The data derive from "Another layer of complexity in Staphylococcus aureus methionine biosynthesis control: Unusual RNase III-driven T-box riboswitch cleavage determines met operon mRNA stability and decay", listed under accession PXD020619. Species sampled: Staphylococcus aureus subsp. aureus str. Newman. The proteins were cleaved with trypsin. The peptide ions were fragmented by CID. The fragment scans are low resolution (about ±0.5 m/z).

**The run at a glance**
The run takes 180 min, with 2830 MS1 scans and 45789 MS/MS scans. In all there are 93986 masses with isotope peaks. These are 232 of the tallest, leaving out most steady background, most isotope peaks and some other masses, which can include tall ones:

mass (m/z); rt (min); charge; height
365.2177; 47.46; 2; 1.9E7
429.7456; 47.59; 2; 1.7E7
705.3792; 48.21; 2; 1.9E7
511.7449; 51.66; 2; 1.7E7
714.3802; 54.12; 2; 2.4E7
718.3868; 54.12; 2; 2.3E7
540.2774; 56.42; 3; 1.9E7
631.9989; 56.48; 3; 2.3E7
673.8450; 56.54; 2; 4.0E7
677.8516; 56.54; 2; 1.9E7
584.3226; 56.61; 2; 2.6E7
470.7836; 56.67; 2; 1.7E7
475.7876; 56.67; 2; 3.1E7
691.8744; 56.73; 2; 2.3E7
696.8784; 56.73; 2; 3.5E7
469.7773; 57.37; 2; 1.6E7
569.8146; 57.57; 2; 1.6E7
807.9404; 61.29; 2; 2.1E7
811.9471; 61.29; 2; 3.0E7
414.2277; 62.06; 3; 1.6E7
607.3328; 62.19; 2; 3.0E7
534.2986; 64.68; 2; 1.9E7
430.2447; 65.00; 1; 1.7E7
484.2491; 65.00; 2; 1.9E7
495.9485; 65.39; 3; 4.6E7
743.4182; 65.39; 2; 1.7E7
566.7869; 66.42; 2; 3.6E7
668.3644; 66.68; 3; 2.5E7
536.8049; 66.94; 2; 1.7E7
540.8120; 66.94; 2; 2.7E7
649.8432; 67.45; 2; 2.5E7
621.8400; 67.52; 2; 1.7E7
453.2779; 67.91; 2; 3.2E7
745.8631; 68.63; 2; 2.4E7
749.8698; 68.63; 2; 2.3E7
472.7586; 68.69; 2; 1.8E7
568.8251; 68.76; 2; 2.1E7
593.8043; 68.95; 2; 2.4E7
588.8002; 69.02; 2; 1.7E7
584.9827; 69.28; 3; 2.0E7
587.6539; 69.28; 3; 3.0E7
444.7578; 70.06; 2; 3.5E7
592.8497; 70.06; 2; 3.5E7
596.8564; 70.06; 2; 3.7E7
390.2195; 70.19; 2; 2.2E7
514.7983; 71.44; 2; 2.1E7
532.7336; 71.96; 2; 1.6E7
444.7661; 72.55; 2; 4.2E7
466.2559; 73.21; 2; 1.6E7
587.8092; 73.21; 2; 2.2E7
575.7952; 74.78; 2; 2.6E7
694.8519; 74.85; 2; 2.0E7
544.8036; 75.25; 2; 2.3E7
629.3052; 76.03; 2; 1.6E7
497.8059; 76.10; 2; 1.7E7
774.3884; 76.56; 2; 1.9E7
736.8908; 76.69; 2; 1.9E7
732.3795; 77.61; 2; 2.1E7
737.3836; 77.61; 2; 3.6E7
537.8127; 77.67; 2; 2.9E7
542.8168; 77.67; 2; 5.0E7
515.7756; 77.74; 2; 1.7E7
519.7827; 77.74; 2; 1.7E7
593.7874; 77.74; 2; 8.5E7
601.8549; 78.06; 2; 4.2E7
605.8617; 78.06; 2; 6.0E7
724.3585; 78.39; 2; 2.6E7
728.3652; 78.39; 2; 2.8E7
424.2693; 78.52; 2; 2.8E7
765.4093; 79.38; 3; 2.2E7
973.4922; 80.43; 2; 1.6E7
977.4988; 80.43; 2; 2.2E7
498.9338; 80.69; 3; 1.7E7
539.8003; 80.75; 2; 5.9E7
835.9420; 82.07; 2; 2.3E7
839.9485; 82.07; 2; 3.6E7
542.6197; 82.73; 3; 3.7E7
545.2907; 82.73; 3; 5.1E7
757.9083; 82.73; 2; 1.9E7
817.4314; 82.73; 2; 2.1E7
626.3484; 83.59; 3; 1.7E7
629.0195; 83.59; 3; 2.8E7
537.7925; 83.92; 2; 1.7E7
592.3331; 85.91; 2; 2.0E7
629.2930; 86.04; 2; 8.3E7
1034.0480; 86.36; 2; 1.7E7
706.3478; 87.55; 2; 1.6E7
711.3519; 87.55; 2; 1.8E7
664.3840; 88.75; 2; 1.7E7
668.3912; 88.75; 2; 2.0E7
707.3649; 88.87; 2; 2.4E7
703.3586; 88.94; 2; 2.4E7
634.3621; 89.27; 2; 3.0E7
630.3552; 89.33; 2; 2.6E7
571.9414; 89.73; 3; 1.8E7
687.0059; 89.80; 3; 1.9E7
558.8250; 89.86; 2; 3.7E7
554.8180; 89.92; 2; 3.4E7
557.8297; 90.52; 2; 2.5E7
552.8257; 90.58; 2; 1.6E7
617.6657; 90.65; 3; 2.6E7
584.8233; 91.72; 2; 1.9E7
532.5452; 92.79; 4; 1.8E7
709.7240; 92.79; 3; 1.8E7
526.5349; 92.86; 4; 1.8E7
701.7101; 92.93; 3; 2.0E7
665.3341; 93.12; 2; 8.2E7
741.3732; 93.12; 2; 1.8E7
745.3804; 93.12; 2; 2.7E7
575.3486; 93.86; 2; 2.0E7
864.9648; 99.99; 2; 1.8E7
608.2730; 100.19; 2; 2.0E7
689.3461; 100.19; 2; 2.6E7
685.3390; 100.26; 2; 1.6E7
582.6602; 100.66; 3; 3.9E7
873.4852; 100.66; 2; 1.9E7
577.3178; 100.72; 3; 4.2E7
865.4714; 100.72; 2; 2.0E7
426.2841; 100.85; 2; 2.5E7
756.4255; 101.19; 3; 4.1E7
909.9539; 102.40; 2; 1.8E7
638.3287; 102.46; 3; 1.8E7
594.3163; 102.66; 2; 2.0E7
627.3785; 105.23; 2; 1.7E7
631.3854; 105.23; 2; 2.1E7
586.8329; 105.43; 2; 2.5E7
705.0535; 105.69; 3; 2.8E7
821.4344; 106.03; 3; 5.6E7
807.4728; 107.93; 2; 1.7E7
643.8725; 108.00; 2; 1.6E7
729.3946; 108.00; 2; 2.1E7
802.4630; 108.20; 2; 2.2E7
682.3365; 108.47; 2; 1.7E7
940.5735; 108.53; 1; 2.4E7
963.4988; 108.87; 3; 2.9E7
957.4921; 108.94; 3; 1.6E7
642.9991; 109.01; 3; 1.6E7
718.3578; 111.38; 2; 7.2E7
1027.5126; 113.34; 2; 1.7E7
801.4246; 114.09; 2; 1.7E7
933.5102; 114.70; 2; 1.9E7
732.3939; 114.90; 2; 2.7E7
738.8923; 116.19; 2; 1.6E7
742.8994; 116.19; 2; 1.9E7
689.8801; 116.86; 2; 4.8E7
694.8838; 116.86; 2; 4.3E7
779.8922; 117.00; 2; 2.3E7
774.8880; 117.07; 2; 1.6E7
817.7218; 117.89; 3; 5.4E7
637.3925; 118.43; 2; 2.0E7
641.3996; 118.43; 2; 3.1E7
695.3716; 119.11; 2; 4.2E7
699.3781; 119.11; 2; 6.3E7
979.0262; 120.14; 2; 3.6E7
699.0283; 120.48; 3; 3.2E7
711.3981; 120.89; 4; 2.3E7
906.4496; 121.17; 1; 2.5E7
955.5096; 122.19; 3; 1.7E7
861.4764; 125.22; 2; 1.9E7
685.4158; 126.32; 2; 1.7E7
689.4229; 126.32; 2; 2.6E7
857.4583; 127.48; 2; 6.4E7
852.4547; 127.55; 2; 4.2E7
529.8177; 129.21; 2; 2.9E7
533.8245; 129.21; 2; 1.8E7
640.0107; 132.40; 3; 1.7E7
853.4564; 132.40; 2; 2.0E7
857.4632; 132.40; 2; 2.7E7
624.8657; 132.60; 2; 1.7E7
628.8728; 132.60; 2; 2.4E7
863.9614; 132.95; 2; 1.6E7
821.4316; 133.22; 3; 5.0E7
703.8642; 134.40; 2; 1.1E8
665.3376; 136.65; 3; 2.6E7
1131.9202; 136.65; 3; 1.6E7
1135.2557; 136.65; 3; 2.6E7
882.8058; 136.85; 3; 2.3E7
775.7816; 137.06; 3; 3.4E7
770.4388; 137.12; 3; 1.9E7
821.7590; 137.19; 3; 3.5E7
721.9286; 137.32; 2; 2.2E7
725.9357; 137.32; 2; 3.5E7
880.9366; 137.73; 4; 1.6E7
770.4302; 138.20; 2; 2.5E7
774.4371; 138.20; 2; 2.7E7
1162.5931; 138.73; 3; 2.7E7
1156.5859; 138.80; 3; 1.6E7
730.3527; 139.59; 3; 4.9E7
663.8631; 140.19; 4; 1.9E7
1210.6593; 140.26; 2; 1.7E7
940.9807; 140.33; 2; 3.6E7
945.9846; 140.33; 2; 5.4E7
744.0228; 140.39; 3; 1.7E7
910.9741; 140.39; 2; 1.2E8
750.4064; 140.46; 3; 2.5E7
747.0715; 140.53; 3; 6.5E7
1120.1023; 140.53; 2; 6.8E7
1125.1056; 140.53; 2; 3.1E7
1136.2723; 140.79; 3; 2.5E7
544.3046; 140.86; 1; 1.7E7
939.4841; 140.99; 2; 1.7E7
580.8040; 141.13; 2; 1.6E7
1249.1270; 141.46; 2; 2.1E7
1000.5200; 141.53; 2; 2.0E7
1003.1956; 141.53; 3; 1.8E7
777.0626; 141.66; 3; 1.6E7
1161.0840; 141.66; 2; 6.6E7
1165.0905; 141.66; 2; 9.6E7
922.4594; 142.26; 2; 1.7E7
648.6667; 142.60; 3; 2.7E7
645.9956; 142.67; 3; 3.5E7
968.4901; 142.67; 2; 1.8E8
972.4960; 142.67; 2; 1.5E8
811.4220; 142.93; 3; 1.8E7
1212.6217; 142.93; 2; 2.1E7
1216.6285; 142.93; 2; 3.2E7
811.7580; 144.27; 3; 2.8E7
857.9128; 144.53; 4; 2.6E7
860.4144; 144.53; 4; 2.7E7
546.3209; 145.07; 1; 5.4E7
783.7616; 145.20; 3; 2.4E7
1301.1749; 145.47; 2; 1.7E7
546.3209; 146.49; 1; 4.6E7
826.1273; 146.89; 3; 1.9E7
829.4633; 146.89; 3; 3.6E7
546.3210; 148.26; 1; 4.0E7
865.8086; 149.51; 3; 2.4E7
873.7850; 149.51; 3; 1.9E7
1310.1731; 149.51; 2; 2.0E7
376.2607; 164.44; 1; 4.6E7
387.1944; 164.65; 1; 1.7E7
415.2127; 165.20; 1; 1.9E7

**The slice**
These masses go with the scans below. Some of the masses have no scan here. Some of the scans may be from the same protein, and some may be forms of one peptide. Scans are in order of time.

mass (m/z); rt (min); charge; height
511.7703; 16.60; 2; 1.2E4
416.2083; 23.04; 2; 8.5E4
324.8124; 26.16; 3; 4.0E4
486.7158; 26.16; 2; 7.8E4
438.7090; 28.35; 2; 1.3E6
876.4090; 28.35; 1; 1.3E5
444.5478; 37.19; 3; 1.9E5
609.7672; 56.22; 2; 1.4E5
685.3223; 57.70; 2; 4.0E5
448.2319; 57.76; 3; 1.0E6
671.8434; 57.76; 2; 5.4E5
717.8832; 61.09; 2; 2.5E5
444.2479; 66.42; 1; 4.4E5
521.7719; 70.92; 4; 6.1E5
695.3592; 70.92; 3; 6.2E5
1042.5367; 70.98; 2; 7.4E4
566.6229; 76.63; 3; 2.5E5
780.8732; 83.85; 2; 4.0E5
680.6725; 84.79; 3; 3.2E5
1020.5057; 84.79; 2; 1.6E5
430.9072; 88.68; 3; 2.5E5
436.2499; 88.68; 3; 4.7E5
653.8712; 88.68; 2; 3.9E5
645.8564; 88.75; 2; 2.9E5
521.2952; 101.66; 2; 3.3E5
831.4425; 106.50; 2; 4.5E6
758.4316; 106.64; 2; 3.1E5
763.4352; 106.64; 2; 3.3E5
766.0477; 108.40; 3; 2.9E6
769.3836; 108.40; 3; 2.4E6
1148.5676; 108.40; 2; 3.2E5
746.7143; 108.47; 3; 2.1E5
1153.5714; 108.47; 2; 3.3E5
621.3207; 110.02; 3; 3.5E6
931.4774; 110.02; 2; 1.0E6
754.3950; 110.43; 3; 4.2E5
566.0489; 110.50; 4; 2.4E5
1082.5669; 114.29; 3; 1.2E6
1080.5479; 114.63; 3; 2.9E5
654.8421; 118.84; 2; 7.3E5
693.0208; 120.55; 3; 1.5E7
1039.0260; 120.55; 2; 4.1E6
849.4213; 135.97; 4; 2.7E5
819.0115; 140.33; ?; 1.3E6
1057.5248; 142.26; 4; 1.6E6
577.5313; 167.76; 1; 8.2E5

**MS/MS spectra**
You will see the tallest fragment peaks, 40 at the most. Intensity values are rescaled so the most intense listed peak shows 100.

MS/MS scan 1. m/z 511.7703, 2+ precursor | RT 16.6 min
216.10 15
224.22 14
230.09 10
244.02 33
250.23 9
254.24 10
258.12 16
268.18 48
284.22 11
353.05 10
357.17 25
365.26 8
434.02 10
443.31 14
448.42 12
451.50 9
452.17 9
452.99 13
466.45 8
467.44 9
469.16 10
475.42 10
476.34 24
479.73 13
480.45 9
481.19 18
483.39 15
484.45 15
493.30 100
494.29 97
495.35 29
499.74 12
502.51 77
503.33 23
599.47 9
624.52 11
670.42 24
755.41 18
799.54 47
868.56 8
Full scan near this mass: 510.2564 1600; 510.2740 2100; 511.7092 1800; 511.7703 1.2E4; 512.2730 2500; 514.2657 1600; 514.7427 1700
Candidate: SK[+8.0142]EASDEIK[+8.0142], firm
From: Arginine repressor (argR, A6QH66)
What each peak is: 224.22 (b2), 250.23 (y2-H2O), 268.18 (y2), 493.30 (b5-H2O), 502.51 (precursor-H2O++), 599.47 (y5), 670.42 (y6), 755.41 (b7), 799.54 (y7), 868.56 (b8)

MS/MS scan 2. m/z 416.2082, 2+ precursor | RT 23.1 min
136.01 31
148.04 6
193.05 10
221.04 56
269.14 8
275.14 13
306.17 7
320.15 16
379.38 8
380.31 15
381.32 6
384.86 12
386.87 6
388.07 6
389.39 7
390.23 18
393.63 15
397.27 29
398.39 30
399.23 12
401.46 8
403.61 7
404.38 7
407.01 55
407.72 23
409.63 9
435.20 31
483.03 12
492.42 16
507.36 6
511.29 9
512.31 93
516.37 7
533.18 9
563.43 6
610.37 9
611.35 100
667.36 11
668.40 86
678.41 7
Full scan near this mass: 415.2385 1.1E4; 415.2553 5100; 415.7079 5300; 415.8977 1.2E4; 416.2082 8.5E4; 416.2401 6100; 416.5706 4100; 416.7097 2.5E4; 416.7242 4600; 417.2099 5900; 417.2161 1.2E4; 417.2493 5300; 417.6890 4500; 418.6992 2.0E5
Candidate: YGVDQNK[+8.0142], firm
From: Type II NADH:quinone oxidoreductase (SAV0941, Q99VE0)
What each peak is: 193.05 (a2), 221.04 (b2), 269.14 (y2), 306.17 (y5++), 320.15 (b3), 380.31 (y3-NH3), 397.27 (y3), 407.01 (precursor-H2O++), 435.20 (b4), 512.31 (y4), 563.43 (b5), 611.35 (y5), 668.40 (y6)

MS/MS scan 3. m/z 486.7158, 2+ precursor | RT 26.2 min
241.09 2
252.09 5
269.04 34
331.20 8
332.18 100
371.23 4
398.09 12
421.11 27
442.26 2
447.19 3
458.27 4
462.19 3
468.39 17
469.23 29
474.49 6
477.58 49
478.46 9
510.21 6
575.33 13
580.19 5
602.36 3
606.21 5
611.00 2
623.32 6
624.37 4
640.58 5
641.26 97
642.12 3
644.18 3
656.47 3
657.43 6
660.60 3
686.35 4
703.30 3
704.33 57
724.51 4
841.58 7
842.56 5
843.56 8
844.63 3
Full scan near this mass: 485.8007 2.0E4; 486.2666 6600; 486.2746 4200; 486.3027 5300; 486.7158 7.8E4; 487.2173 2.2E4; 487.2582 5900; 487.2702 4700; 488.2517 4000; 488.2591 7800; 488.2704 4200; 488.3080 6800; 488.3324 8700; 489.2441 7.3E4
Candidate: MHEQDFR[+10.0083], firm
From: Uncharacterized protein (NWMN_0647, A0A0H3K6N5)
What each peak is: 241.09 (a2), 269.04 (b2), 332.18 (y2), 398.09 (b3), 421.11 (y6++), 447.19 (y3), 477.58 (precursor-H2O++), 575.33 (y4), 623.32 (b5-H2O), 641.26 (b5), 642.12 (b5 isotope), 686.35 (y5-H2O), 704.33 (y5)

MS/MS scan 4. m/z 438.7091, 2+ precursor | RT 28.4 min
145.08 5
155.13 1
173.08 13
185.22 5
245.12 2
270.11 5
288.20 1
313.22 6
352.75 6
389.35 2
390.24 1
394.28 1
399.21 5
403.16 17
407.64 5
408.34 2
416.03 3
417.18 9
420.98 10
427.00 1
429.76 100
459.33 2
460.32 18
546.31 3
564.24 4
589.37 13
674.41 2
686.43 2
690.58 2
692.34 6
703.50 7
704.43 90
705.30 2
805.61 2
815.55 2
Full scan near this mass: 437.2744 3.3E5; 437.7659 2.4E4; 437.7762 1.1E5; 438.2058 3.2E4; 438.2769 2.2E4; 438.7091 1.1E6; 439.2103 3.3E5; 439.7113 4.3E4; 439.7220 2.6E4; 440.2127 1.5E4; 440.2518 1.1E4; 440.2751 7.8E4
Candidate: ATDEFQR[+10.0083], firm
From: Small ribosomal subunit protein bS6 (rpsF, A6QE47)
What each peak is: 145.08 (a2), 155.13 (b2-H2O), 173.08 (b2), 185.22 (y1), 270.11 (b3-H2O), 288.20 (b3), 313.22 (y2), 352.75 (y5++), 399.21 (b4-H2O), 403.16 (y6++), 417.18 (b4), 429.76 (precursor-H2O++), 460.32 (y3), 546.31 (b5-H2O), 564.24 (b5), 589.37 (y4), 692.34 (b6), 704.43 (y5), 705.30 (y5 isotope)

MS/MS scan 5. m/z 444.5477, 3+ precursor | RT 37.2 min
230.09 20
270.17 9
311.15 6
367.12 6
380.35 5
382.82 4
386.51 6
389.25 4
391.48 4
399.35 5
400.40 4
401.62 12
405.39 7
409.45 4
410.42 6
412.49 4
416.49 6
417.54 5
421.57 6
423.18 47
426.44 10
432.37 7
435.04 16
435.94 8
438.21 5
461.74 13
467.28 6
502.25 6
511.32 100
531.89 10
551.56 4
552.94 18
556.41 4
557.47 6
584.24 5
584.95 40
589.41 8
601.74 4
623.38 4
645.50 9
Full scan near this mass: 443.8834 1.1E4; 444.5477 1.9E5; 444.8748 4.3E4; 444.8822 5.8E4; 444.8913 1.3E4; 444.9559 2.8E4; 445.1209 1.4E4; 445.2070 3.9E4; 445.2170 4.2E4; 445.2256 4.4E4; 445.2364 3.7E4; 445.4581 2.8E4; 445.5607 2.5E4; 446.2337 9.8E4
Candidate: YM[+15.9949]VIR[+10.0083]EDEDK[+8.0142], firm
From: Small ribosomal subunit protein bS6 (rpsF, A6QE47)
What each peak is: 270.17 (y2), 311.15 (b2), 399.35 (y3), 405.39 (y6++), 461.74 (y7++), 467.28 (b7++), 511.32 (y8++), 531.89 (b8++), 584.95 (y9++), 589.41 (b9++)

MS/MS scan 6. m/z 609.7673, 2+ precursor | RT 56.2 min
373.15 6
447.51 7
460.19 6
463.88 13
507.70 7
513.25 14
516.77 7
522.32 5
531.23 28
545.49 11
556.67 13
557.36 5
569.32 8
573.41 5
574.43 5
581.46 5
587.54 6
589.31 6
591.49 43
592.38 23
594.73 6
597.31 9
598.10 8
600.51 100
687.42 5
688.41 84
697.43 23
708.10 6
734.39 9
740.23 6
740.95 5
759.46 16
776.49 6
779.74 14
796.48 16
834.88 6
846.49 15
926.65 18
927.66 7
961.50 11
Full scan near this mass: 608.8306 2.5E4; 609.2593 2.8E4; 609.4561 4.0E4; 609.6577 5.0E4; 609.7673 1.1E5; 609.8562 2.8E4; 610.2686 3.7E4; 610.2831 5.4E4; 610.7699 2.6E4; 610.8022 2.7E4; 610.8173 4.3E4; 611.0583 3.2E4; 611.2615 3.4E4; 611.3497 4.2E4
Candidate: DAADSAPSFGDR[+10.0083], firm
From: Delta-aminolevulinic acid dehydratase (hemB, P64333)
What each peak is: 373.15 (b4), 460.19 (b5), 513.25 (b6-H2O), 516.77 (y10++), 531.23 (b6), 573.41 (y5-H2O), 591.49 (y5), 600.51 (precursor-H2O++), 687.42 (a8), 688.41 (y6), 697.43 (b8-H2O), 759.46 (y7), 846.49 (y8), 961.50 (y9)

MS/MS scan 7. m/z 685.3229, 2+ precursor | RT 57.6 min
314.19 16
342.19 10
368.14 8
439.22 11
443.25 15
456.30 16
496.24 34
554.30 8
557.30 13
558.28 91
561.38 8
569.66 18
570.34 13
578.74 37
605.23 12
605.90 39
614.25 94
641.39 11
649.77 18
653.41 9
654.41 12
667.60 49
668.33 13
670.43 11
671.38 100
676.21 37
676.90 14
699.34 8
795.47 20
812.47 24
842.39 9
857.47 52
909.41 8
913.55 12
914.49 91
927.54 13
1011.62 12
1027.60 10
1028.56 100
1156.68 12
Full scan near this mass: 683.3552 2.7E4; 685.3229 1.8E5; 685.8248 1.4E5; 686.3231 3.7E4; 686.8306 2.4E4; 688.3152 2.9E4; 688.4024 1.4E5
Candidate: AAAQNGWIDEER[+10.0083], firm
From: Delta-aminolevulinic acid dehydratase (hemB, P64333)
What each peak is: 314.19 (y2), 342.19 (b4), 439.22 (b5-NH3), 443.25 (y3), 456.30 (b5), 496.24 (b6-NH3), 558.28 (y4), 578.74 (y9++), 614.25 (y10++), 649.77 (y11++), 653.41 (y5-H2O), 654.41 (y5-NH3), 671.38 (y5), 676.21 (precursor-H2O++), 699.34 (b7), 795.47 (b8-NH3), 812.47 (b8), 857.47 (y6), 909.41 (b9-H2O), 914.49 (y7), 927.54 (b9), 1028.56 (y8), 1156.68 (y9)

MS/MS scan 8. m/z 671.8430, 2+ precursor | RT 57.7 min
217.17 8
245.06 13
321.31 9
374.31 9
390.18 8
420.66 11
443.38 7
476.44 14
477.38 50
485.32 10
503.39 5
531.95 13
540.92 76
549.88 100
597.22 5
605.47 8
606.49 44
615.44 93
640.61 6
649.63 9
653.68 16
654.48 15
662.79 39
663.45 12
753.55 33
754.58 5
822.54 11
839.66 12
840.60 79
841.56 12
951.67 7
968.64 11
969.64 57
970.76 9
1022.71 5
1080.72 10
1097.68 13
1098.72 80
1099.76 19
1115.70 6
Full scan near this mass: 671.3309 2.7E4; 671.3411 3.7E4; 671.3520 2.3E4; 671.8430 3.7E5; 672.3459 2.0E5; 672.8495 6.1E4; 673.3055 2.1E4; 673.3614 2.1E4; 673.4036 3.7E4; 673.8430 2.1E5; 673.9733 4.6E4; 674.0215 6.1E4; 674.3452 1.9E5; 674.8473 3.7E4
Candidate: LMEESFEGVK[+8.0142]R[+10.0083], firm
From: Type II NADH:quinone oxidoreductase (SAV0941, Q99VE0)
What each peak is: 217.17 (a2), 321.31 (y2), 374.31 (b3), 476.44 (y8-H2O++), 477.38 (y4), 485.32 (b4-H2O), 503.39 (b4), 540.92 (y9-H2O++), 549.88 (y9++), 606.49 (y5), 615.44 (y10++), 662.79 (precursor-H2O++), 753.55 (y6), 754.58 (y6 isotope), 822.54 (y7-H2O), 840.60 (y7), 841.56 (y7 isotope), 951.67 (y8-H2O), 969.64 (y8), 970.76 (y8 isotope), 1022.71 (b9), 1080.72 (y9-H2O), 1098.72 (y9), 1099.76 (y9 isotope)

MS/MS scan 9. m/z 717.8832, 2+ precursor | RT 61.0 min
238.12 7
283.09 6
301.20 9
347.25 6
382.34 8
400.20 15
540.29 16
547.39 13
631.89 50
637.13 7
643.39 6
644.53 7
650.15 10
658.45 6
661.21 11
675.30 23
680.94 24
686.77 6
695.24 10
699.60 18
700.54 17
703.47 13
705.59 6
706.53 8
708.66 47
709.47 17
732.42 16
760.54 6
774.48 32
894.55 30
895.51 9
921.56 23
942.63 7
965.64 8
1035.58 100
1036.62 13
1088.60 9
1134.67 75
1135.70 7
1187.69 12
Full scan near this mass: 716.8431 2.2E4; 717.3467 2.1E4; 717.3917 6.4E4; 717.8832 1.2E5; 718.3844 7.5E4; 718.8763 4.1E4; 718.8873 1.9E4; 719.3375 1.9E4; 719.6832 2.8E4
Candidate: [+57.0215]-DKVNFVQAEVTK, good
From: Type II NADH:quinone oxidoreductase (SAV0941, Q99VE0)
What each peak is: 283.09 (b2-H2O), 301.20 (b2), 347.25 (y3), 382.34 (b3-H2O), 400.20 (b3), 547.39 (y5), 631.89 (y11++), 643.39 (b5-H2O), 644.53 (b5-NH3), 658.45 (y6-NH3), 675.30 (y6), 708.66 (precursor-H2O++), 732.42 (a6), 760.54 (b6), 774.48 (y7), 921.56 (y8), 942.63 (b8-NH3), 1035.58 (y9), 1036.62 (y9 isotope), 1088.60 (b9), 1134.67 (y10), 1135.70 (y10 isotope), 1187.69 (b10)

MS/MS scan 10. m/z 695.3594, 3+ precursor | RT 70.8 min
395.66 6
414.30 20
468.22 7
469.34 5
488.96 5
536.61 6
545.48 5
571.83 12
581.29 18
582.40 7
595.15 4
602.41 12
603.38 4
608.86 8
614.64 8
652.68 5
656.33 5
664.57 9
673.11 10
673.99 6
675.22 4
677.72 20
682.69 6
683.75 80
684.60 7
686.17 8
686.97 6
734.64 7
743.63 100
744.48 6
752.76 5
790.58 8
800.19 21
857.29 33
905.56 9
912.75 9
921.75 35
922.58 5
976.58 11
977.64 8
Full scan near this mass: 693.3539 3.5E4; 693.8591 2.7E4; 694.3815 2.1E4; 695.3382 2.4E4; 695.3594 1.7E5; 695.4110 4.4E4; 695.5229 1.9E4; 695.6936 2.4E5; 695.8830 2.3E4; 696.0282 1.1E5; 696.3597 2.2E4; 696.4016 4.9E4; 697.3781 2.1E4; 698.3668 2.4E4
Candidate: ELENITGHTIADSTGEIKR, firm
From: Uncharacterized protein (NWMN_0647, A0A0H3K6N5)
What each peak is: 468.22 (b4-H2O), 488.96 (y9++), 571.83 (y16+++), 581.29 (b5-H2O or b11-H2O++), 602.41 (y5), 603.38 (y5 isotope), 664.57 (y12++), 743.63 (y14++), 790.58 (y7), 800.19 (y15++), 857.29 (y16++), 905.56 (y8), 912.75 (y17-H2O++), 921.75 (y17++), 976.58 (y9), 977.64 (y9 isotope)

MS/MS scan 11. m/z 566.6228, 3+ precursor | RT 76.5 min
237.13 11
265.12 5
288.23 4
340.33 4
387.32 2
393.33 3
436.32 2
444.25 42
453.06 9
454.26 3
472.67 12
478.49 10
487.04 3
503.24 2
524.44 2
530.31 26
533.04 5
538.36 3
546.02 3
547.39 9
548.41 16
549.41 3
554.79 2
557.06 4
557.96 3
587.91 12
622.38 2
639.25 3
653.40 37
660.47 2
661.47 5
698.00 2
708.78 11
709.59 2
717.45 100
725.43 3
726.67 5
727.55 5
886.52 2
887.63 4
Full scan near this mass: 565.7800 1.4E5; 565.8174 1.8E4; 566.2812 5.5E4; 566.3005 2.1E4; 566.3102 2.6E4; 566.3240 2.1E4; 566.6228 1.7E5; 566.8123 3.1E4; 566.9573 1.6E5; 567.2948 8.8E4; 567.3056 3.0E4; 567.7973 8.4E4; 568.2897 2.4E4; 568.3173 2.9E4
Candidate: TYQMDPANR[+10.0083]LEALR[+10.0083], fair
From: Delta-aminolevulinic acid dehydratase (hemB, P64333), if the peptide is right
What each peak is: 237.13 (a2), 265.12 (b2), 393.33 (b3), 472.67 (y8-H2O++ or y12-H2O+++), 530.31 (y9++), 587.91 (y10++), 639.25 (b5), 653.40 (y11++), 708.78 (y12-H2O++ or y12-NH3++), 717.45 (y12++)

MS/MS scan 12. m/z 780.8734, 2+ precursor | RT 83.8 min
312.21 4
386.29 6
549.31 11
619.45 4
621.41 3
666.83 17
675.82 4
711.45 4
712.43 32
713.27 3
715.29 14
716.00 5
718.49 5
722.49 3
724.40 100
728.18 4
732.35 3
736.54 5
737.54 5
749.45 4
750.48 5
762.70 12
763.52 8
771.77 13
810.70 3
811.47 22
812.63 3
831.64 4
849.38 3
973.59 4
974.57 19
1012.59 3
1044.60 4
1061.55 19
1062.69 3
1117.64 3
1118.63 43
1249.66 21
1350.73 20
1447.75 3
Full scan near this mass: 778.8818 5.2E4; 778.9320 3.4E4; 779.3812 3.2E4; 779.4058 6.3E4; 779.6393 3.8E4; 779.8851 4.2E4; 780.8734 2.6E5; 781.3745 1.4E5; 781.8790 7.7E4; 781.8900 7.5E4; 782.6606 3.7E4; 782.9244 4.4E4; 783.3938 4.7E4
Candidate: IPTMGSYVYYSNR[+10.0083], firm
From: Aminoacyltransferase FemB (femB, P0A0A8)
What each peak is: 312.21 (b3), 386.29 (y3), 549.31 (y4), 666.83 (y11-H2O++), 675.82 (y11++), 712.43 (y5), 713.27 (y5 isotope), 715.29 (y12-H2O++), 722.49 (a7), 724.40 (y12++), 732.35 (b7-H2O), 750.48 (b7), 771.77 (precursor-H2O++), 811.47 (y6), 812.63 (y6 isotope), 831.64 (b8-H2O), 849.38 (b8), 974.57 (y7), 1012.59 (b9), 1044.60 (y8-NH3), 1061.55 (y8), 1062.69 (y8 isotope), 1118.63 (y9), 1249.66 (y10), 1350.73 (y11), 1447.75 (y12)

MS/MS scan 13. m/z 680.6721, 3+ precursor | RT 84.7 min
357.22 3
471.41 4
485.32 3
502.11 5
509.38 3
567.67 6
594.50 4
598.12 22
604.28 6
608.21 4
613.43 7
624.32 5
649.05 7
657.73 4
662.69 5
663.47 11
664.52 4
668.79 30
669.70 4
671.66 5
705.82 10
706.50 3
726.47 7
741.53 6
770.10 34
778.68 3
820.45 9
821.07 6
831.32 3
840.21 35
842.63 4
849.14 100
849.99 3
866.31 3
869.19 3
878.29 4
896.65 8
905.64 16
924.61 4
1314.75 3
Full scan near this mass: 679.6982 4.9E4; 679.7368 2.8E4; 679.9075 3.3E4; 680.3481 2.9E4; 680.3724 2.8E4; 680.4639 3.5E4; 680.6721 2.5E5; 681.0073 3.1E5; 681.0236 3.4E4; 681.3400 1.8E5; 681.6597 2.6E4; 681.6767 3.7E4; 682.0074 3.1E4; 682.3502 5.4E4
Candidate: DDIGTGAYIHDGVIQQATR[+10.0083], firm
From: Delta-aminolevulinic acid dehydratase (hemB, P64333)
What each peak is: 357.22 (y3), 485.32 (y4), 502.11 (b5), 598.12 (y17-H2O+++), 613.43 (y5), 624.32 (y11++), 705.82 (y12++ or b14-H2O++), 726.47 (y6), 741.53 (y13++), 770.10 (y14++), 778.68 (b15++), 820.45 (y15++), 840.21 (y16-H2O++), 842.63 (b16++), 849.14 (y16++), 896.65 (y17-H2O++), 905.64 (y17++), 1314.75 (b13)

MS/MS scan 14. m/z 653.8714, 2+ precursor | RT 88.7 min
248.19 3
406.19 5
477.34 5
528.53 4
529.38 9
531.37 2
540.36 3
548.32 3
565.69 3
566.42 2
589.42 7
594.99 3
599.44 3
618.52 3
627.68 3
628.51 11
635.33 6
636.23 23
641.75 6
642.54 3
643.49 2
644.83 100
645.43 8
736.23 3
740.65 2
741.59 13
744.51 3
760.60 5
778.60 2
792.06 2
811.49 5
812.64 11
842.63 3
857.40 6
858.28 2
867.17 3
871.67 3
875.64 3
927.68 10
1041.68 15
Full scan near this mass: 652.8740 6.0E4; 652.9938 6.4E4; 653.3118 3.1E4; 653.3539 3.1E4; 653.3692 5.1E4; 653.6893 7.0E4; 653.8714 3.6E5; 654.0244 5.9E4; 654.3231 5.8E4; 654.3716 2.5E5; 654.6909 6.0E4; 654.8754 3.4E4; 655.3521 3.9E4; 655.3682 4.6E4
Candidate: EK[+8.0142]NDALVNLFK[+8.0142], firm
From: Aminoacyltransferase FemB (femB, P0A0A8)
What each peak is: 248.19 (b2-H2O), 477.34 (b4-H2O), 529.38 (y4), 548.32 (b5-H2O), 566.42 (b5), 589.42 (y10++), 628.51 (y5), 644.83 (precursor-H2O++), 741.59 (y6), 760.60 (b7-H2O), 778.60 (b7), 812.64 (y7), 875.64 (b8-NH3), 927.68 (y8), 1041.68 (y9)

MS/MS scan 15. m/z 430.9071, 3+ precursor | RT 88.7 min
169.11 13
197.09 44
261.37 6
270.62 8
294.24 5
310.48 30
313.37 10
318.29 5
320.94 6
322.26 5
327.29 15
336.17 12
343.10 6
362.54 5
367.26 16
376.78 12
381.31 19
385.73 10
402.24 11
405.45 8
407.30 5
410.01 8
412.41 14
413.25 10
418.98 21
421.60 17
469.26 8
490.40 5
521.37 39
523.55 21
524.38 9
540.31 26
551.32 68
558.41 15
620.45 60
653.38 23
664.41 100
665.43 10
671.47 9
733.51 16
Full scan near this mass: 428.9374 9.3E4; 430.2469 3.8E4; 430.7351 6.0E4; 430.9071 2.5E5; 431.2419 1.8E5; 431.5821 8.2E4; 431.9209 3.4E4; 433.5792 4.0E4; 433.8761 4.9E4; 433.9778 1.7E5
Candidate: EKNDALVNLFK, firm
From: Aminoacyltransferase FemB (femB, P0A0A8)
What each peak is: 261.37 (y4++), 294.24 (y2), 310.48 (y5++), 327.29 (b6-H2O++), 336.17 (b6++), 367.26 (y6++), 376.78 (b7-H2O++), 385.73 (b7++), 407.30 (y3), 469.26 (b4-H2O), 490.40 (b9-H2O++), 521.37 (y4), 540.31 (b5-H2O), 558.41 (b5), 620.45 (y5), 653.38 (b6-H2O), 671.47 (b6), 733.51 (y6)

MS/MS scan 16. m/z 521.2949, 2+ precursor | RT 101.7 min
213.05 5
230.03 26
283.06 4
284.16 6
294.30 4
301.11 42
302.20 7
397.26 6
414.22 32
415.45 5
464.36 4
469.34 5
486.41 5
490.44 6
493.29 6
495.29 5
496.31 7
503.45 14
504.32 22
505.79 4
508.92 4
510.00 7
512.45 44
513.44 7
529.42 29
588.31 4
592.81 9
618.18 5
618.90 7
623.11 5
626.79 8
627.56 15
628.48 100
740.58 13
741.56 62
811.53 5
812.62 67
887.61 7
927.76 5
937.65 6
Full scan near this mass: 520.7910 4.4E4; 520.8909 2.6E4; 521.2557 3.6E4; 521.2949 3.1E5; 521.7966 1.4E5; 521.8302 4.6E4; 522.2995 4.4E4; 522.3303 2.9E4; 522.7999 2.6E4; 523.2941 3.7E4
Compared with scan 14, the neutral mass is about 265.15 Da lighter. The peaks in common include scan 14's y4, y5, y6, y7 and y8. Moved by the same mass: that scan's b5 to 301.11 (b3 here).
Candidate: NDALVNLFK[+8.0142], firm
From: Aminoacyltransferase FemB (femB, P0A0A8)
What each peak is: 213.05 (b2-NH3), 230.03 (b2), 283.06 (b3-H2O), 284.16 (b3-NH3), 301.11 (b3), 414.22 (b4), 464.36 (y8++), 495.29 (b5-H2O), 496.31 (b5-NH3), 512.45 (precursor-H2O++), 529.42 (y4), 627.56 (b6), 628.48 (y5), 740.58 (b7), 741.56 (y6), 812.62 (y7), 887.61 (b8), 927.76 (y8)

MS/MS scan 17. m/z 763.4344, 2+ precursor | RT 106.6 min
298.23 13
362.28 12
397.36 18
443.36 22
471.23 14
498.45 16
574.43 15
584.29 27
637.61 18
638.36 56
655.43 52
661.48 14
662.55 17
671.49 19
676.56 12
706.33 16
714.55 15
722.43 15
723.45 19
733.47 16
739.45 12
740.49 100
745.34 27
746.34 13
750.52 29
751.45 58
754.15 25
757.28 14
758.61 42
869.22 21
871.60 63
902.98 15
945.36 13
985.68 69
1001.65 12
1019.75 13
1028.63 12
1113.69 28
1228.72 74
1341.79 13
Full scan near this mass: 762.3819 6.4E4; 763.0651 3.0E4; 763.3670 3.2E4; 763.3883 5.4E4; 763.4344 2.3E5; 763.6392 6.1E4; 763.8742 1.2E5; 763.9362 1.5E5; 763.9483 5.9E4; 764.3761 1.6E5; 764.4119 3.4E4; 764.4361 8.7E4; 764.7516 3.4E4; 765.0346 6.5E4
Candidate: LAIDQNIPYTVLR[+10.0083], tentative; IAIDQNIPYTVLR[+10.0083], tentative
From: Pyridine nucleotide-disulfide oxidoreductase (NWMN_0557, A0A0H3KB76)
What each peak is (first sequence): 298.23 (y2 or b3), 397.36 (y3), 498.45 (y4), 638.36 (b6-NH3), 655.43 (b6), 661.48 (y5), 662.55 (y11-H2O++), 671.49 (y11++), 740.49 (a7 or y6-H2O), 750.52 (b7-H2O), 751.45 (b7-NH3), 758.61 (y6), 871.60 (y7), 985.68 (y8), 1028.63 (b9), 1113.69 (y9), 1228.72 (y10), 1341.79 (y11 or b12)

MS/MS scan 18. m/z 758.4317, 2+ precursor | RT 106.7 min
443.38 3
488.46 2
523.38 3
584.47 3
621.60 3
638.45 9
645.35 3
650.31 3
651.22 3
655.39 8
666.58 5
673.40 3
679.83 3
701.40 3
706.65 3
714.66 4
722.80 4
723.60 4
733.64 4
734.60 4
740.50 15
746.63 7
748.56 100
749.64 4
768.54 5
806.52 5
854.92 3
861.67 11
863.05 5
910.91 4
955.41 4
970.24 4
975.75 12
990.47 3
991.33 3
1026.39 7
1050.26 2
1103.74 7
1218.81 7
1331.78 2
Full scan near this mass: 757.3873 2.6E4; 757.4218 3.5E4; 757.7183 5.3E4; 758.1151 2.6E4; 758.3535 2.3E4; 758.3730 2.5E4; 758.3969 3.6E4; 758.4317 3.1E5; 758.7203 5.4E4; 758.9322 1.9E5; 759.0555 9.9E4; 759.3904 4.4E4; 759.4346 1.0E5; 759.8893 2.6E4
Candidate: LAIDQNIPYTVLR, tentative; IAIDQNIPYTVLR, tentative
From: Pyridine nucleotide-disulfide oxidoreductase (NWMN_0557, A0A0H3KB76)
What each peak is (first sequence): 488.46 (y4), 523.38 (b5-H2O), 638.45 (b6-NH3), 655.39 (b6), 666.58 (y11++), 740.50 (a7), 748.56 (y6), 768.54 (b7), 861.67 (y7), 975.75 (y8), 1103.74 (y9), 1218.81 (y10), 1331.78 (y11)

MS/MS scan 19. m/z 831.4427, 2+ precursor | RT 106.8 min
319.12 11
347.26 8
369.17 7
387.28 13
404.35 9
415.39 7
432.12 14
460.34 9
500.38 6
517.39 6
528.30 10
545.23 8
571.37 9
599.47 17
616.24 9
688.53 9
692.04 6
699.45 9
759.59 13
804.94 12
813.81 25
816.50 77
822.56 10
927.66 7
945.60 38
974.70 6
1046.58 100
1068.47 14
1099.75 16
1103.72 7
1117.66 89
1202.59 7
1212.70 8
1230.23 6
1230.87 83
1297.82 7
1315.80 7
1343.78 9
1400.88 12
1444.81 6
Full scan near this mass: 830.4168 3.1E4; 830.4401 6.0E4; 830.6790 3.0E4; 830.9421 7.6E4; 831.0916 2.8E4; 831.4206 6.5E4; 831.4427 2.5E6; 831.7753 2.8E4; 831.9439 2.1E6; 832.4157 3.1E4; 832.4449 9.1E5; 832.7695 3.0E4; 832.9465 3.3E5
Candidate: FNGILATEGAEVLEAK, firm
From: Small ribosomal subunit protein bS6 (rpsF, A6QE47)
What each peak is: 319.12 (b3), 347.26 (y3), 404.35 (a4), 415.39 (b4-NH3), 432.12 (b4), 460.34 (y4), 517.39 (a5), 528.30 (b5-NH3), 545.23 (b5), 599.47 (b6-NH3), 616.24 (b6 or y12++), 688.53 (y6), 692.04 (y14-H2O++), 699.45 (b7-H2O), 759.59 (y7), 816.50 (y8), 822.56 (precursor-H2O++), 927.66 (y9-H2O), 945.60 (y9), 974.70 (b10), 1046.58 (y10), 1099.75 (y11-H2O), 1103.72 (b11), 1117.66 (y11), 1202.59 (b12), 1212.70 (y12-H2O), 1230.87 (y12), 1297.82 (b13-H2O), 1315.80 (b13), 1343.78 (y13), 1400.88 (y14), 1444.81 (b14)

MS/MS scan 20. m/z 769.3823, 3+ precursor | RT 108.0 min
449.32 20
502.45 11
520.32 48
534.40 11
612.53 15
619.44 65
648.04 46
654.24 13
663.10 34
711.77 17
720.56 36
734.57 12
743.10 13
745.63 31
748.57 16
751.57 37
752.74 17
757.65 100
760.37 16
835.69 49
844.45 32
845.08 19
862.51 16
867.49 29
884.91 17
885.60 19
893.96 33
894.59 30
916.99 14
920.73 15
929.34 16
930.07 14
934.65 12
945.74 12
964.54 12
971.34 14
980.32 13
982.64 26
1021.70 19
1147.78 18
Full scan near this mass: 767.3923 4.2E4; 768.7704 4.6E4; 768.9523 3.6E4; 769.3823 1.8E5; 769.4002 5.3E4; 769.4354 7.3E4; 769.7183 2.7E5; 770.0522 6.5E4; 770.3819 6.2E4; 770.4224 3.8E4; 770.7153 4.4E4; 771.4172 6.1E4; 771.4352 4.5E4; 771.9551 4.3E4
Candidate: VIAHLPNFESDTDTFVATYR[+10.0083], firm
From: Uncharacterized protein (NWMN_0647, A0A0H3K6N5)
What each peak is: 449.32 (y3), 502.45 (y4-H2O or b9-H2O++), 520.32 (y4), 534.40 (b5), 612.53 (b11++), 619.44 (y5), 663.10 (b12++), 720.56 (b13++), 745.63 (b7), 748.57 (y6-H2O), 835.69 (b15-H2O++), 844.45 (b15++), 867.49 (y7), 893.96 (b16++), 920.73 (b17-H2O++), 934.65 (y16-H2O++), 964.54 (y8-H2O), 980.32 (b18++), 982.64 (y8), 1021.70 (b9)

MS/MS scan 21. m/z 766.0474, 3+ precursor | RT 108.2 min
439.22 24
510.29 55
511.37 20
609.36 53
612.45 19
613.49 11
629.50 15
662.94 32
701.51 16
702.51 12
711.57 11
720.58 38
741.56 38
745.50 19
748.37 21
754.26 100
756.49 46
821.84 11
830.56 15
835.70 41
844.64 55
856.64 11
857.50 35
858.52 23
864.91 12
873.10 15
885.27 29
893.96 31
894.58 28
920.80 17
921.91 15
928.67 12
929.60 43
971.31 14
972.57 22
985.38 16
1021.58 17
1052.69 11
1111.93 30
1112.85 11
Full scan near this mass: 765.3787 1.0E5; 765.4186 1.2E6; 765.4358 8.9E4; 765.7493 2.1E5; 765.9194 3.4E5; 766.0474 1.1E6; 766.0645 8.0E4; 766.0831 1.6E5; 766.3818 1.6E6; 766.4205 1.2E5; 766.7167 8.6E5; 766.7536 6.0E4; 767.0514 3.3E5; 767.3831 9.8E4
Compared with scan 20, the neutral mass is about 10.00 Da lighter. Recurring here: scan 20's b7, b9, b11++, b12++, b13++, b15++ and b16++. Moved by the same mass: that scan's y3 to 439.22, y4 to 510.29, y5 to 609.36, y7 to 857.50, y8 to 972.57.
Candidate: VIAHLPNFESDTDTFVATYR, firm
From: Uncharacterized protein (NWMN_0647, A0A0H3K6N5)
What each peak is: 439.22 (y3), 510.29 (y4), 609.36 (y5), 612.45 (b11++), 629.50 (y11-H2O++), 662.94 (b12++), 711.57 (b13-H2O++), 720.58 (b13++), 745.50 (b7), 756.49 (y6), 844.64 (b15++), 857.50 (y7), 858.52 (y7 isotope), 873.10 (y15-H2O++), 893.96 (b16++), 929.60 (b17++), 972.57 (y8), 1021.58 (b9), 1052.69 (b19-H2O++)

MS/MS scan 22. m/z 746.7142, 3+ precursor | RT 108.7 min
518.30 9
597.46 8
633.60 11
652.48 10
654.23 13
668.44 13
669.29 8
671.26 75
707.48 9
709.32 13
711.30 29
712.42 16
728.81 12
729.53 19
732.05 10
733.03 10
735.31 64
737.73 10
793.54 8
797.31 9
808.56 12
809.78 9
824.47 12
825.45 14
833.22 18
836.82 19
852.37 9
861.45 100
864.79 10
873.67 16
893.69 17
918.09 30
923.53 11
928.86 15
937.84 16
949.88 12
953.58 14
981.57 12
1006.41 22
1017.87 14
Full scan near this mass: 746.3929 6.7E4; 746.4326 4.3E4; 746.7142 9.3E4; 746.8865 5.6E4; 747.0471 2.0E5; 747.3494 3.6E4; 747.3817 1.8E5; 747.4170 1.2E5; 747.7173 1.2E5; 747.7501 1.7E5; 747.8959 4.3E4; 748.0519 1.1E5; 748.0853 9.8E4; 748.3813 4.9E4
Candidate: LNHQQDFIDATFTALK[+8.0142]SDR[+10.0083], tentative
From: Uncharacterized protein (NWMN_0647, A0A0H3K6N5), if the peptide is right
What each peak is: 671.26 (y17+++), 707.48 (y6), 808.56 (y7), 873.67 (y15++)

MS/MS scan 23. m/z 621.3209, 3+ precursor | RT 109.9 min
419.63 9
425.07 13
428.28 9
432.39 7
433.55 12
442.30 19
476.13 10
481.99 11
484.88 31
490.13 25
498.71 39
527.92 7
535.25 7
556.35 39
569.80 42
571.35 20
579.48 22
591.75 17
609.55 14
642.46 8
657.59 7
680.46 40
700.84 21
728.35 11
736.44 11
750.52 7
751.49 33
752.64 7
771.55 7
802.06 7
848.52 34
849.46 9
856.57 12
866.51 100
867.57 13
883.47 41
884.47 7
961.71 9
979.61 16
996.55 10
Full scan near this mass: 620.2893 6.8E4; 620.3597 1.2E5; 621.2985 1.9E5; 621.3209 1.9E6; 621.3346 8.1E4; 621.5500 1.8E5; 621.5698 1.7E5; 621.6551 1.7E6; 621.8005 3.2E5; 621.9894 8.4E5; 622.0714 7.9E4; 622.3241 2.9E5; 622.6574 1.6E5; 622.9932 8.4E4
Candidate: LNHQQDFIDATFTALK, firm
From: Uncharacterized protein (NWMN_0647, A0A0H3K6N5)
What each peak is: 432.39 (y4), 442.30 (b7++), 498.71 (b8++), 556.35 (b9++), 579.48 (y5), 591.75 (b10++), 642.46 (b11++), 680.46 (y6), 736.44 (b6), 751.49 (y7), 752.64 (y7 isotope), 802.06 (b14++), 866.51 (y8), 867.57 (y8 isotope), 883.47 (b7), 884.47 (b7 isotope), 979.61 (y9), 996.55 (b8)

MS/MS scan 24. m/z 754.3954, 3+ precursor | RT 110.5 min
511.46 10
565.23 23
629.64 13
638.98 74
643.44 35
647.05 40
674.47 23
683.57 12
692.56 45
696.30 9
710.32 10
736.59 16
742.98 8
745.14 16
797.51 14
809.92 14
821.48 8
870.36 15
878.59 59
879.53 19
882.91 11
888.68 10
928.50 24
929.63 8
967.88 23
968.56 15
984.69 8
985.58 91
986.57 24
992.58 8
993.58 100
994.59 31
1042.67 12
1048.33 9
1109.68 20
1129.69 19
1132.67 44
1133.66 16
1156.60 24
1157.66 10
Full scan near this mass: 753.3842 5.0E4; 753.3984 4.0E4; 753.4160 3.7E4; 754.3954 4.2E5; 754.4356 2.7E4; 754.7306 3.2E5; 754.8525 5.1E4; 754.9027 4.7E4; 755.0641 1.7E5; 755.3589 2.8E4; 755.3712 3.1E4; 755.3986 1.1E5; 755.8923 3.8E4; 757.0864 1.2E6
Candidate: R[+10.0083]LAYEINDFK[+8.0142]DGFYNIVR[+10.0083], firm
From: Small ribosomal subunit protein bS6 (rpsF, A6QE47)
What each peak is: 511.46 (y4), 638.98 (y10++), 643.44 (b5), 674.47 (y5), 683.57 (b11-H2O++), 692.56 (b11++), 696.30 (y11++), 809.92 (y13++), 821.48 (y6), 878.59 (y7), 879.53 (y7 isotope), 968.56 (b8-NH3), 985.58 (b8), 986.57 (b8 isotope), 993.58 (y8), 994.59 (y8 isotope), 1048.33 (y17++), 1129.69 (y9), 1132.67 (b9), 1133.66 (b9 isotope)

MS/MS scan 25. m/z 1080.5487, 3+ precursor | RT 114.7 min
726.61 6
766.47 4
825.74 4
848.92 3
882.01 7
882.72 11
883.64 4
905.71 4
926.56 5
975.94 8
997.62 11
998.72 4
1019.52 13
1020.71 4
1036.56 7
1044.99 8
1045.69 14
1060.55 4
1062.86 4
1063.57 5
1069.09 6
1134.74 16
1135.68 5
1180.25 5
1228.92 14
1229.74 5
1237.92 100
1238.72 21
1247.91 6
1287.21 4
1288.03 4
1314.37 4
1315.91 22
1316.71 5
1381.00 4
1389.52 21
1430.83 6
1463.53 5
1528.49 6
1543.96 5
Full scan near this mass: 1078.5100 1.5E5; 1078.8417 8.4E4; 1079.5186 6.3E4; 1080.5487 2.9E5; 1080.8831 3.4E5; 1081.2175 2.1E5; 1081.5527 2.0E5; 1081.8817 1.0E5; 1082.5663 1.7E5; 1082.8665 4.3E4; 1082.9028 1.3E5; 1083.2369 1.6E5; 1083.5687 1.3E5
Candidate: AIMFFGVPNSK[+8.0142]DDIGTGAYIHDGVIQQATR[+10.0083], firm
From: Delta-aminolevulinic acid dehydratase (hemB, P64333)
What each peak is: 726.61 (y6), 766.47 (b7), 825.74 (y7), 882.72 (y8), 883.64 (y8 isotope), 905.71 (y17++), 975.94 (y27+++), 997.62 (y9), 998.72 (y9 isotope), 1019.52 (y28+++ or b29+++), 1044.99 (b20-H2O++), 1134.74 (y10), 1135.68 (y10 isotope), 1228.92 (y23-H2O++), 1237.92 (y23++), 1247.91 (y11), 1314.37 (b25++), 1315.91 (b12 or y25++), 1389.52 (y26++), 1430.83 (b13), 1543.96 (b14)

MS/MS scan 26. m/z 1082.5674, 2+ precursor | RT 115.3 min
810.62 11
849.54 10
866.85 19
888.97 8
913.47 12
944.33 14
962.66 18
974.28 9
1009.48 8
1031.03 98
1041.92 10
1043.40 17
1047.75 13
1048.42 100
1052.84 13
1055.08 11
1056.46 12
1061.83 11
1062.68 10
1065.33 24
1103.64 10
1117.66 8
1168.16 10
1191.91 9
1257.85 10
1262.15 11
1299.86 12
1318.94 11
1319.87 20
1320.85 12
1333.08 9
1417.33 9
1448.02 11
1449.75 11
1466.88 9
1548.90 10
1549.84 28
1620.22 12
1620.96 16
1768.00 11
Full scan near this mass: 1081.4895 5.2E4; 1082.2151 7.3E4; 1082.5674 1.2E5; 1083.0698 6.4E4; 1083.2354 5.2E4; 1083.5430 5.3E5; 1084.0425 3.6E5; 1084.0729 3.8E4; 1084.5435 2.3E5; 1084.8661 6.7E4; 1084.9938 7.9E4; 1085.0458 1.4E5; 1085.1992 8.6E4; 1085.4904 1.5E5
Against scan 19, this peptide measures about 502.25 Da heavier. Recurring here: scan 19's b11. Moved by the same mass: scan 19's y3 to 849.54 (y7 here), y4 to 962.66 (y8 here), y8 to 1318.94 (y12 here), y9 to 1448.02 (y13 here), y10 to 1548.90 (y14 here).
Candidate: FNGILATEGAEVLEAK[+8.0142]DWGK[+8.0142], firm
From: Small ribosomal subunit protein bS6 (rpsF, A6QE47)
What each peak is: 810.62 (y15++), 849.54 (y7), 962.66 (y8), 1009.48 (y19++), 1061.83 (y9), 1103.64 (b11), 1318.94 (y12), 1448.02 (y13), 1548.90 (y14), 1620.22 (y15)

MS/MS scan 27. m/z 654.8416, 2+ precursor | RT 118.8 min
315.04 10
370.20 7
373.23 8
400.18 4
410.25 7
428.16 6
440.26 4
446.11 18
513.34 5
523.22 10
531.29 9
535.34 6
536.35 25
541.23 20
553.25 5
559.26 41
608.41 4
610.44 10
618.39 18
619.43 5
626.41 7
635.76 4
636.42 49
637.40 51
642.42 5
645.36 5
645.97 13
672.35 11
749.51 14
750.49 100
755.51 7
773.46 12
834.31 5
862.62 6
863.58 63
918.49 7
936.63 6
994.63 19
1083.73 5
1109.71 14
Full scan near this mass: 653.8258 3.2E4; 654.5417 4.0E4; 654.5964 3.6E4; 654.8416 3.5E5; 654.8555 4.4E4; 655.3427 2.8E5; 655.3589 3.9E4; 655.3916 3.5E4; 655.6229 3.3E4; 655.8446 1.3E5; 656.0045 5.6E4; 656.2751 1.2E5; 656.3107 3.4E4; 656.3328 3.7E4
Candidate: AGADMIITYFAK[+8.0142], firm
From: Delta-aminolevulinic acid dehydratase (hemB, P64333)
What each peak is: 315.04 (b4), 373.23 (y3), 428.16 (b5-H2O), 446.11 (b5), 531.29 (a6), 536.35 (y4), 541.23 (b6-H2O), 559.26 (b6), 610.44 (y11-H2O++), 637.40 (y5), 645.97 (precursor-H2O++), 672.35 (b7), 750.49 (y6), 755.51 (b8-H2O), 773.46 (b8), 863.58 (y7), 918.49 (b9-H2O), 936.63 (b9), 994.63 (y8), 1083.73 (b10), 1109.71 (y9)

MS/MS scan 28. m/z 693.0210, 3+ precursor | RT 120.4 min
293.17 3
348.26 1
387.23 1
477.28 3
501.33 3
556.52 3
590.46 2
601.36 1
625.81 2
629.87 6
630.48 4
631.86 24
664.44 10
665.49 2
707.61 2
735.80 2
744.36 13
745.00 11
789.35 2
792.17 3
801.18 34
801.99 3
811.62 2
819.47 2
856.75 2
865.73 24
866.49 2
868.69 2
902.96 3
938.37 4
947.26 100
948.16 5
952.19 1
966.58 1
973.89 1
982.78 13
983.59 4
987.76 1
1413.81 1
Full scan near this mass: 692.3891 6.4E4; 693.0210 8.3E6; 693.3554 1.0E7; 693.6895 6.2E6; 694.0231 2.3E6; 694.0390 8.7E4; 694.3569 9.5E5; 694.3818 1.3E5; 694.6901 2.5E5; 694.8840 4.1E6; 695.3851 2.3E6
Candidate: LAYEINDFKDGFYNIVR, firm
From: Small ribosomal subunit protein bS6 (rpsF, A6QE47)
What each peak is: 348.26 (b3), 477.28 (b4), 501.33 (y4), 556.52 (y9++), 629.87 (y10++), 631.86 (y15+++), 664.44 (y5), 665.49 (y5 isotope), 744.36 (y12++), 789.35 (b13++), 792.17 (y13-H2O++), 801.18 (y13++), 811.62 (y6), 819.47 (b7), 865.73 (y14++), 947.26 (y15++), 966.58 (b8), 982.78 (y16++), 1413.81 (b12)

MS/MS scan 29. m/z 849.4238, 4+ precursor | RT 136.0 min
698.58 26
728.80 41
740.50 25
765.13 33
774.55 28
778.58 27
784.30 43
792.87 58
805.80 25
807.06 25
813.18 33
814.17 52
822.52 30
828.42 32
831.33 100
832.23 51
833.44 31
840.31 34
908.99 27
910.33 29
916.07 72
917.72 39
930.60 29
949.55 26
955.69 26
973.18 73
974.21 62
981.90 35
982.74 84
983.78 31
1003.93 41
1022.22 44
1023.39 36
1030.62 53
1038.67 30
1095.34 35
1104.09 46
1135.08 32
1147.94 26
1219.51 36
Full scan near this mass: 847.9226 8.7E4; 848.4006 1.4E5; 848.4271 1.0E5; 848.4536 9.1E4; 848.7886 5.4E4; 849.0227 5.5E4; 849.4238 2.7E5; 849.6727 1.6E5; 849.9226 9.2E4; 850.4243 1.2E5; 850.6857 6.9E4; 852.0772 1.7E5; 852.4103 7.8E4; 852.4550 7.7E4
Candidate: MK[+8.0142]FTELTVTEFDNFVQNPSLESHYFQVK[+8.0142], good
From: Aminoacyltransferase FemB (femB, P0A0A8)
What each peak is: 740.50 (b6-H2O), 813.18 (y20+++), 916.07 (y15++), 917.72 (y23+++), 930.60 (a8), 973.18 (y16++), 1030.62 (y17++), 1104.09 (y18++), 1219.51 (y20++)

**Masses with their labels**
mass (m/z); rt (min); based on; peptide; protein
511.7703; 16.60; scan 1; SK[+8.0142]EASDEIK[+8.0142]; argR
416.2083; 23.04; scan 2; YGVDQNK[+8.0142]; SAV0941
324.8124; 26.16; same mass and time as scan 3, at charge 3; MHEQDFR[+10.0083]; Uncharacterized protein (A0A0H3K6N5)
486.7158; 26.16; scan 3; MHEQDFR[+10.0083]; Uncharacterized protein (A0A0H3K6N5)
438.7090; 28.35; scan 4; ATDEFQR[+10.0083]; rpsF
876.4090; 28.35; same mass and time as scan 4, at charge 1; ATDEFQR[+10.0083]; rpsF
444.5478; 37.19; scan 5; YM[+15.9949]VIR[+10.0083]EDEDK[+8.0142]; rpsF
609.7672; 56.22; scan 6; DAADSAPSFGDR[+10.0083]; hemB
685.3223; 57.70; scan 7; AAAQNGWIDEER[+10.0083]; hemB
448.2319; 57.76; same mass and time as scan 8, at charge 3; LMEESFEGVK[+8.0142]R[+10.0083]; SAV0941
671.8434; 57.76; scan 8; LMEESFEGVK[+8.0142]R[+10.0083]; SAV0941
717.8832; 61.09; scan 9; [+57.0215]-DKVNFVQAEVTK; SAV0941
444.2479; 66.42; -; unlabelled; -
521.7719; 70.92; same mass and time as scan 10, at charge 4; ELENITGHTIADSTGEIKR; Uncharacterized protein (A0A0H3K6N5)
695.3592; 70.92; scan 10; ELENITGHTIADSTGEIKR; Uncharacterized protein (A0A0H3K6N5)
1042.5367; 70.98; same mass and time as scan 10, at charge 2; ELENITGHTIADSTGEIKR; Uncharacterized protein (A0A0H3K6N5)
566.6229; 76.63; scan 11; TYQMDPANR[+10.0083]LEALR[+10.0083] (uncertain); hemB, if the peptide is right
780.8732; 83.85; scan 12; IPTMGSYVYYSNR[+10.0083]; femB
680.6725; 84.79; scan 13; DDIGTGAYIHDGVIQQATR[+10.0083]; hemB
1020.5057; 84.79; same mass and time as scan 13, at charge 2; DDIGTGAYIHDGVIQQATR[+10.0083]; hemB
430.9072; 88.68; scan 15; EKNDALVNLFK; femB
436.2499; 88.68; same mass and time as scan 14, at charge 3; EK[+8.0142]NDALVNLFK[+8.0142]; femB
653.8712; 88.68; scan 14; EK[+8.0142]NDALVNLFK[+8.0142]; femB
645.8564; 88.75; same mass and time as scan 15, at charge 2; EKNDALVNLFK; femB
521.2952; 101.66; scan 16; NDALVNLFK[+8.0142]; femB
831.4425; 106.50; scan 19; FNGILATEGAEVLEAK; rpsF
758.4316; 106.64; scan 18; LAIDQNIPYTVLR (I or L uncertain); Pyridine nucleotide-disulfide oxidoreductase (A0A0H3KB76)
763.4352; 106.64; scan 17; LAIDQNIPYTVLR[+10.0083] (I or L uncertain); Pyridine nucleotide-disulfide oxidoreductase (A0A0H3KB76)
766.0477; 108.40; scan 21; VIAHLPNFESDTDTFVATYR; Uncharacterized protein (A0A0H3K6N5)
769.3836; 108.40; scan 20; VIAHLPNFESDTDTFVATYR[+10.0083]; Uncharacterized protein (A0A0H3K6N5)
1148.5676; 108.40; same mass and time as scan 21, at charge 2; VIAHLPNFESDTDTFVATYR; Uncharacterized protein (A0A0H3K6N5)
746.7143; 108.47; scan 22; LNHQQDFIDATFTALK[+8.0142]SDR[+10.0083] (uncertain); Uncharacterized protein (A0A0H3K6N5), if the peptide is right
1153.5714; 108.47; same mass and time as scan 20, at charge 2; VIAHLPNFESDTDTFVATYR[+10.0083]; Uncharacterized protein (A0A0H3K6N5)
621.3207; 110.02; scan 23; LNHQQDFIDATFTALK; Uncharacterized protein (A0A0H3K6N5)
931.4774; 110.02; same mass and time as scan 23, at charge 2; LNHQQDFIDATFTALK; Uncharacterized protein (A0A0H3K6N5)
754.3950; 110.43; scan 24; R[+10.0083]LAYEINDFK[+8.0142]DGFYNIVR[+10.0083]; rpsF
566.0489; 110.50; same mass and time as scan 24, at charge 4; R[+10.0083]LAYEINDFK[+8.0142]DGFYNIVR[+10.0083]; rpsF
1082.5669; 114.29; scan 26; FNGILATEGAEVLEAK[+8.0142]DWGK[+8.0142]; rpsF
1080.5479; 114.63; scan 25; AIMFFGVPNSK[+8.0142]DDIGTGAYIHDGVIQQATR[+10.0083]; hemB
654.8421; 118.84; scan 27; AGADMIITYFAK[+8.0142]; hemB
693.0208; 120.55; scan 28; LAYEINDFKDGFYNIVR; rpsF
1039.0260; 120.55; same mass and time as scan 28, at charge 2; LAYEINDFKDGFYNIVR; rpsF
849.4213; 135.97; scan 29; MK[+8.0142]FTELTVTEFDNFVQNPSLESHYFQVK[+8.0142]; femB
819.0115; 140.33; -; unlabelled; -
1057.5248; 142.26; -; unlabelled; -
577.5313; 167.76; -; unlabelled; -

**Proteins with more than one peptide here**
- Scans 2, 8 and 9: 3 peptides of Type II NADH:quinone oxidoreductase (SAV0941, Q99VE0). These scans cover residues 74-85, 188-194 and 270-280 of its 402 residues.
- Scans 3, 10, 20, 21 and 23: 4 peptides of Uncharacterized protein (NWMN_0647, A0A0H3K6N5). These scans cover residues 1-7 and 22-76 of its 99 residues. Scan 22 may belong here too.
- Scans 4, 5, 19, 24, 26 and 28: 6 peptides of Small ribosomal subunit protein bS6 (rpsF, A6QE47). These scans cover residues 26-45, 47-64, 72-78 and 89-98 of its 98 residues.
- Scans 6, 7, 13, 25 and 27: 5 peptides of Delta-aminolevulinic acid dehydratase (hemB, P64333). These scans cover residues 73-102, 206-217, 282-293 and 305-316 of its 324 residues. Scan 11 may belong here too.
- Scans 12, 14, 15, 16 and 29: 4 peptides of Aminoacyltransferase FemB (femB, P0A0A8). These scans cover residues 1-28, 62-74 and 127-137 of its 419 residues.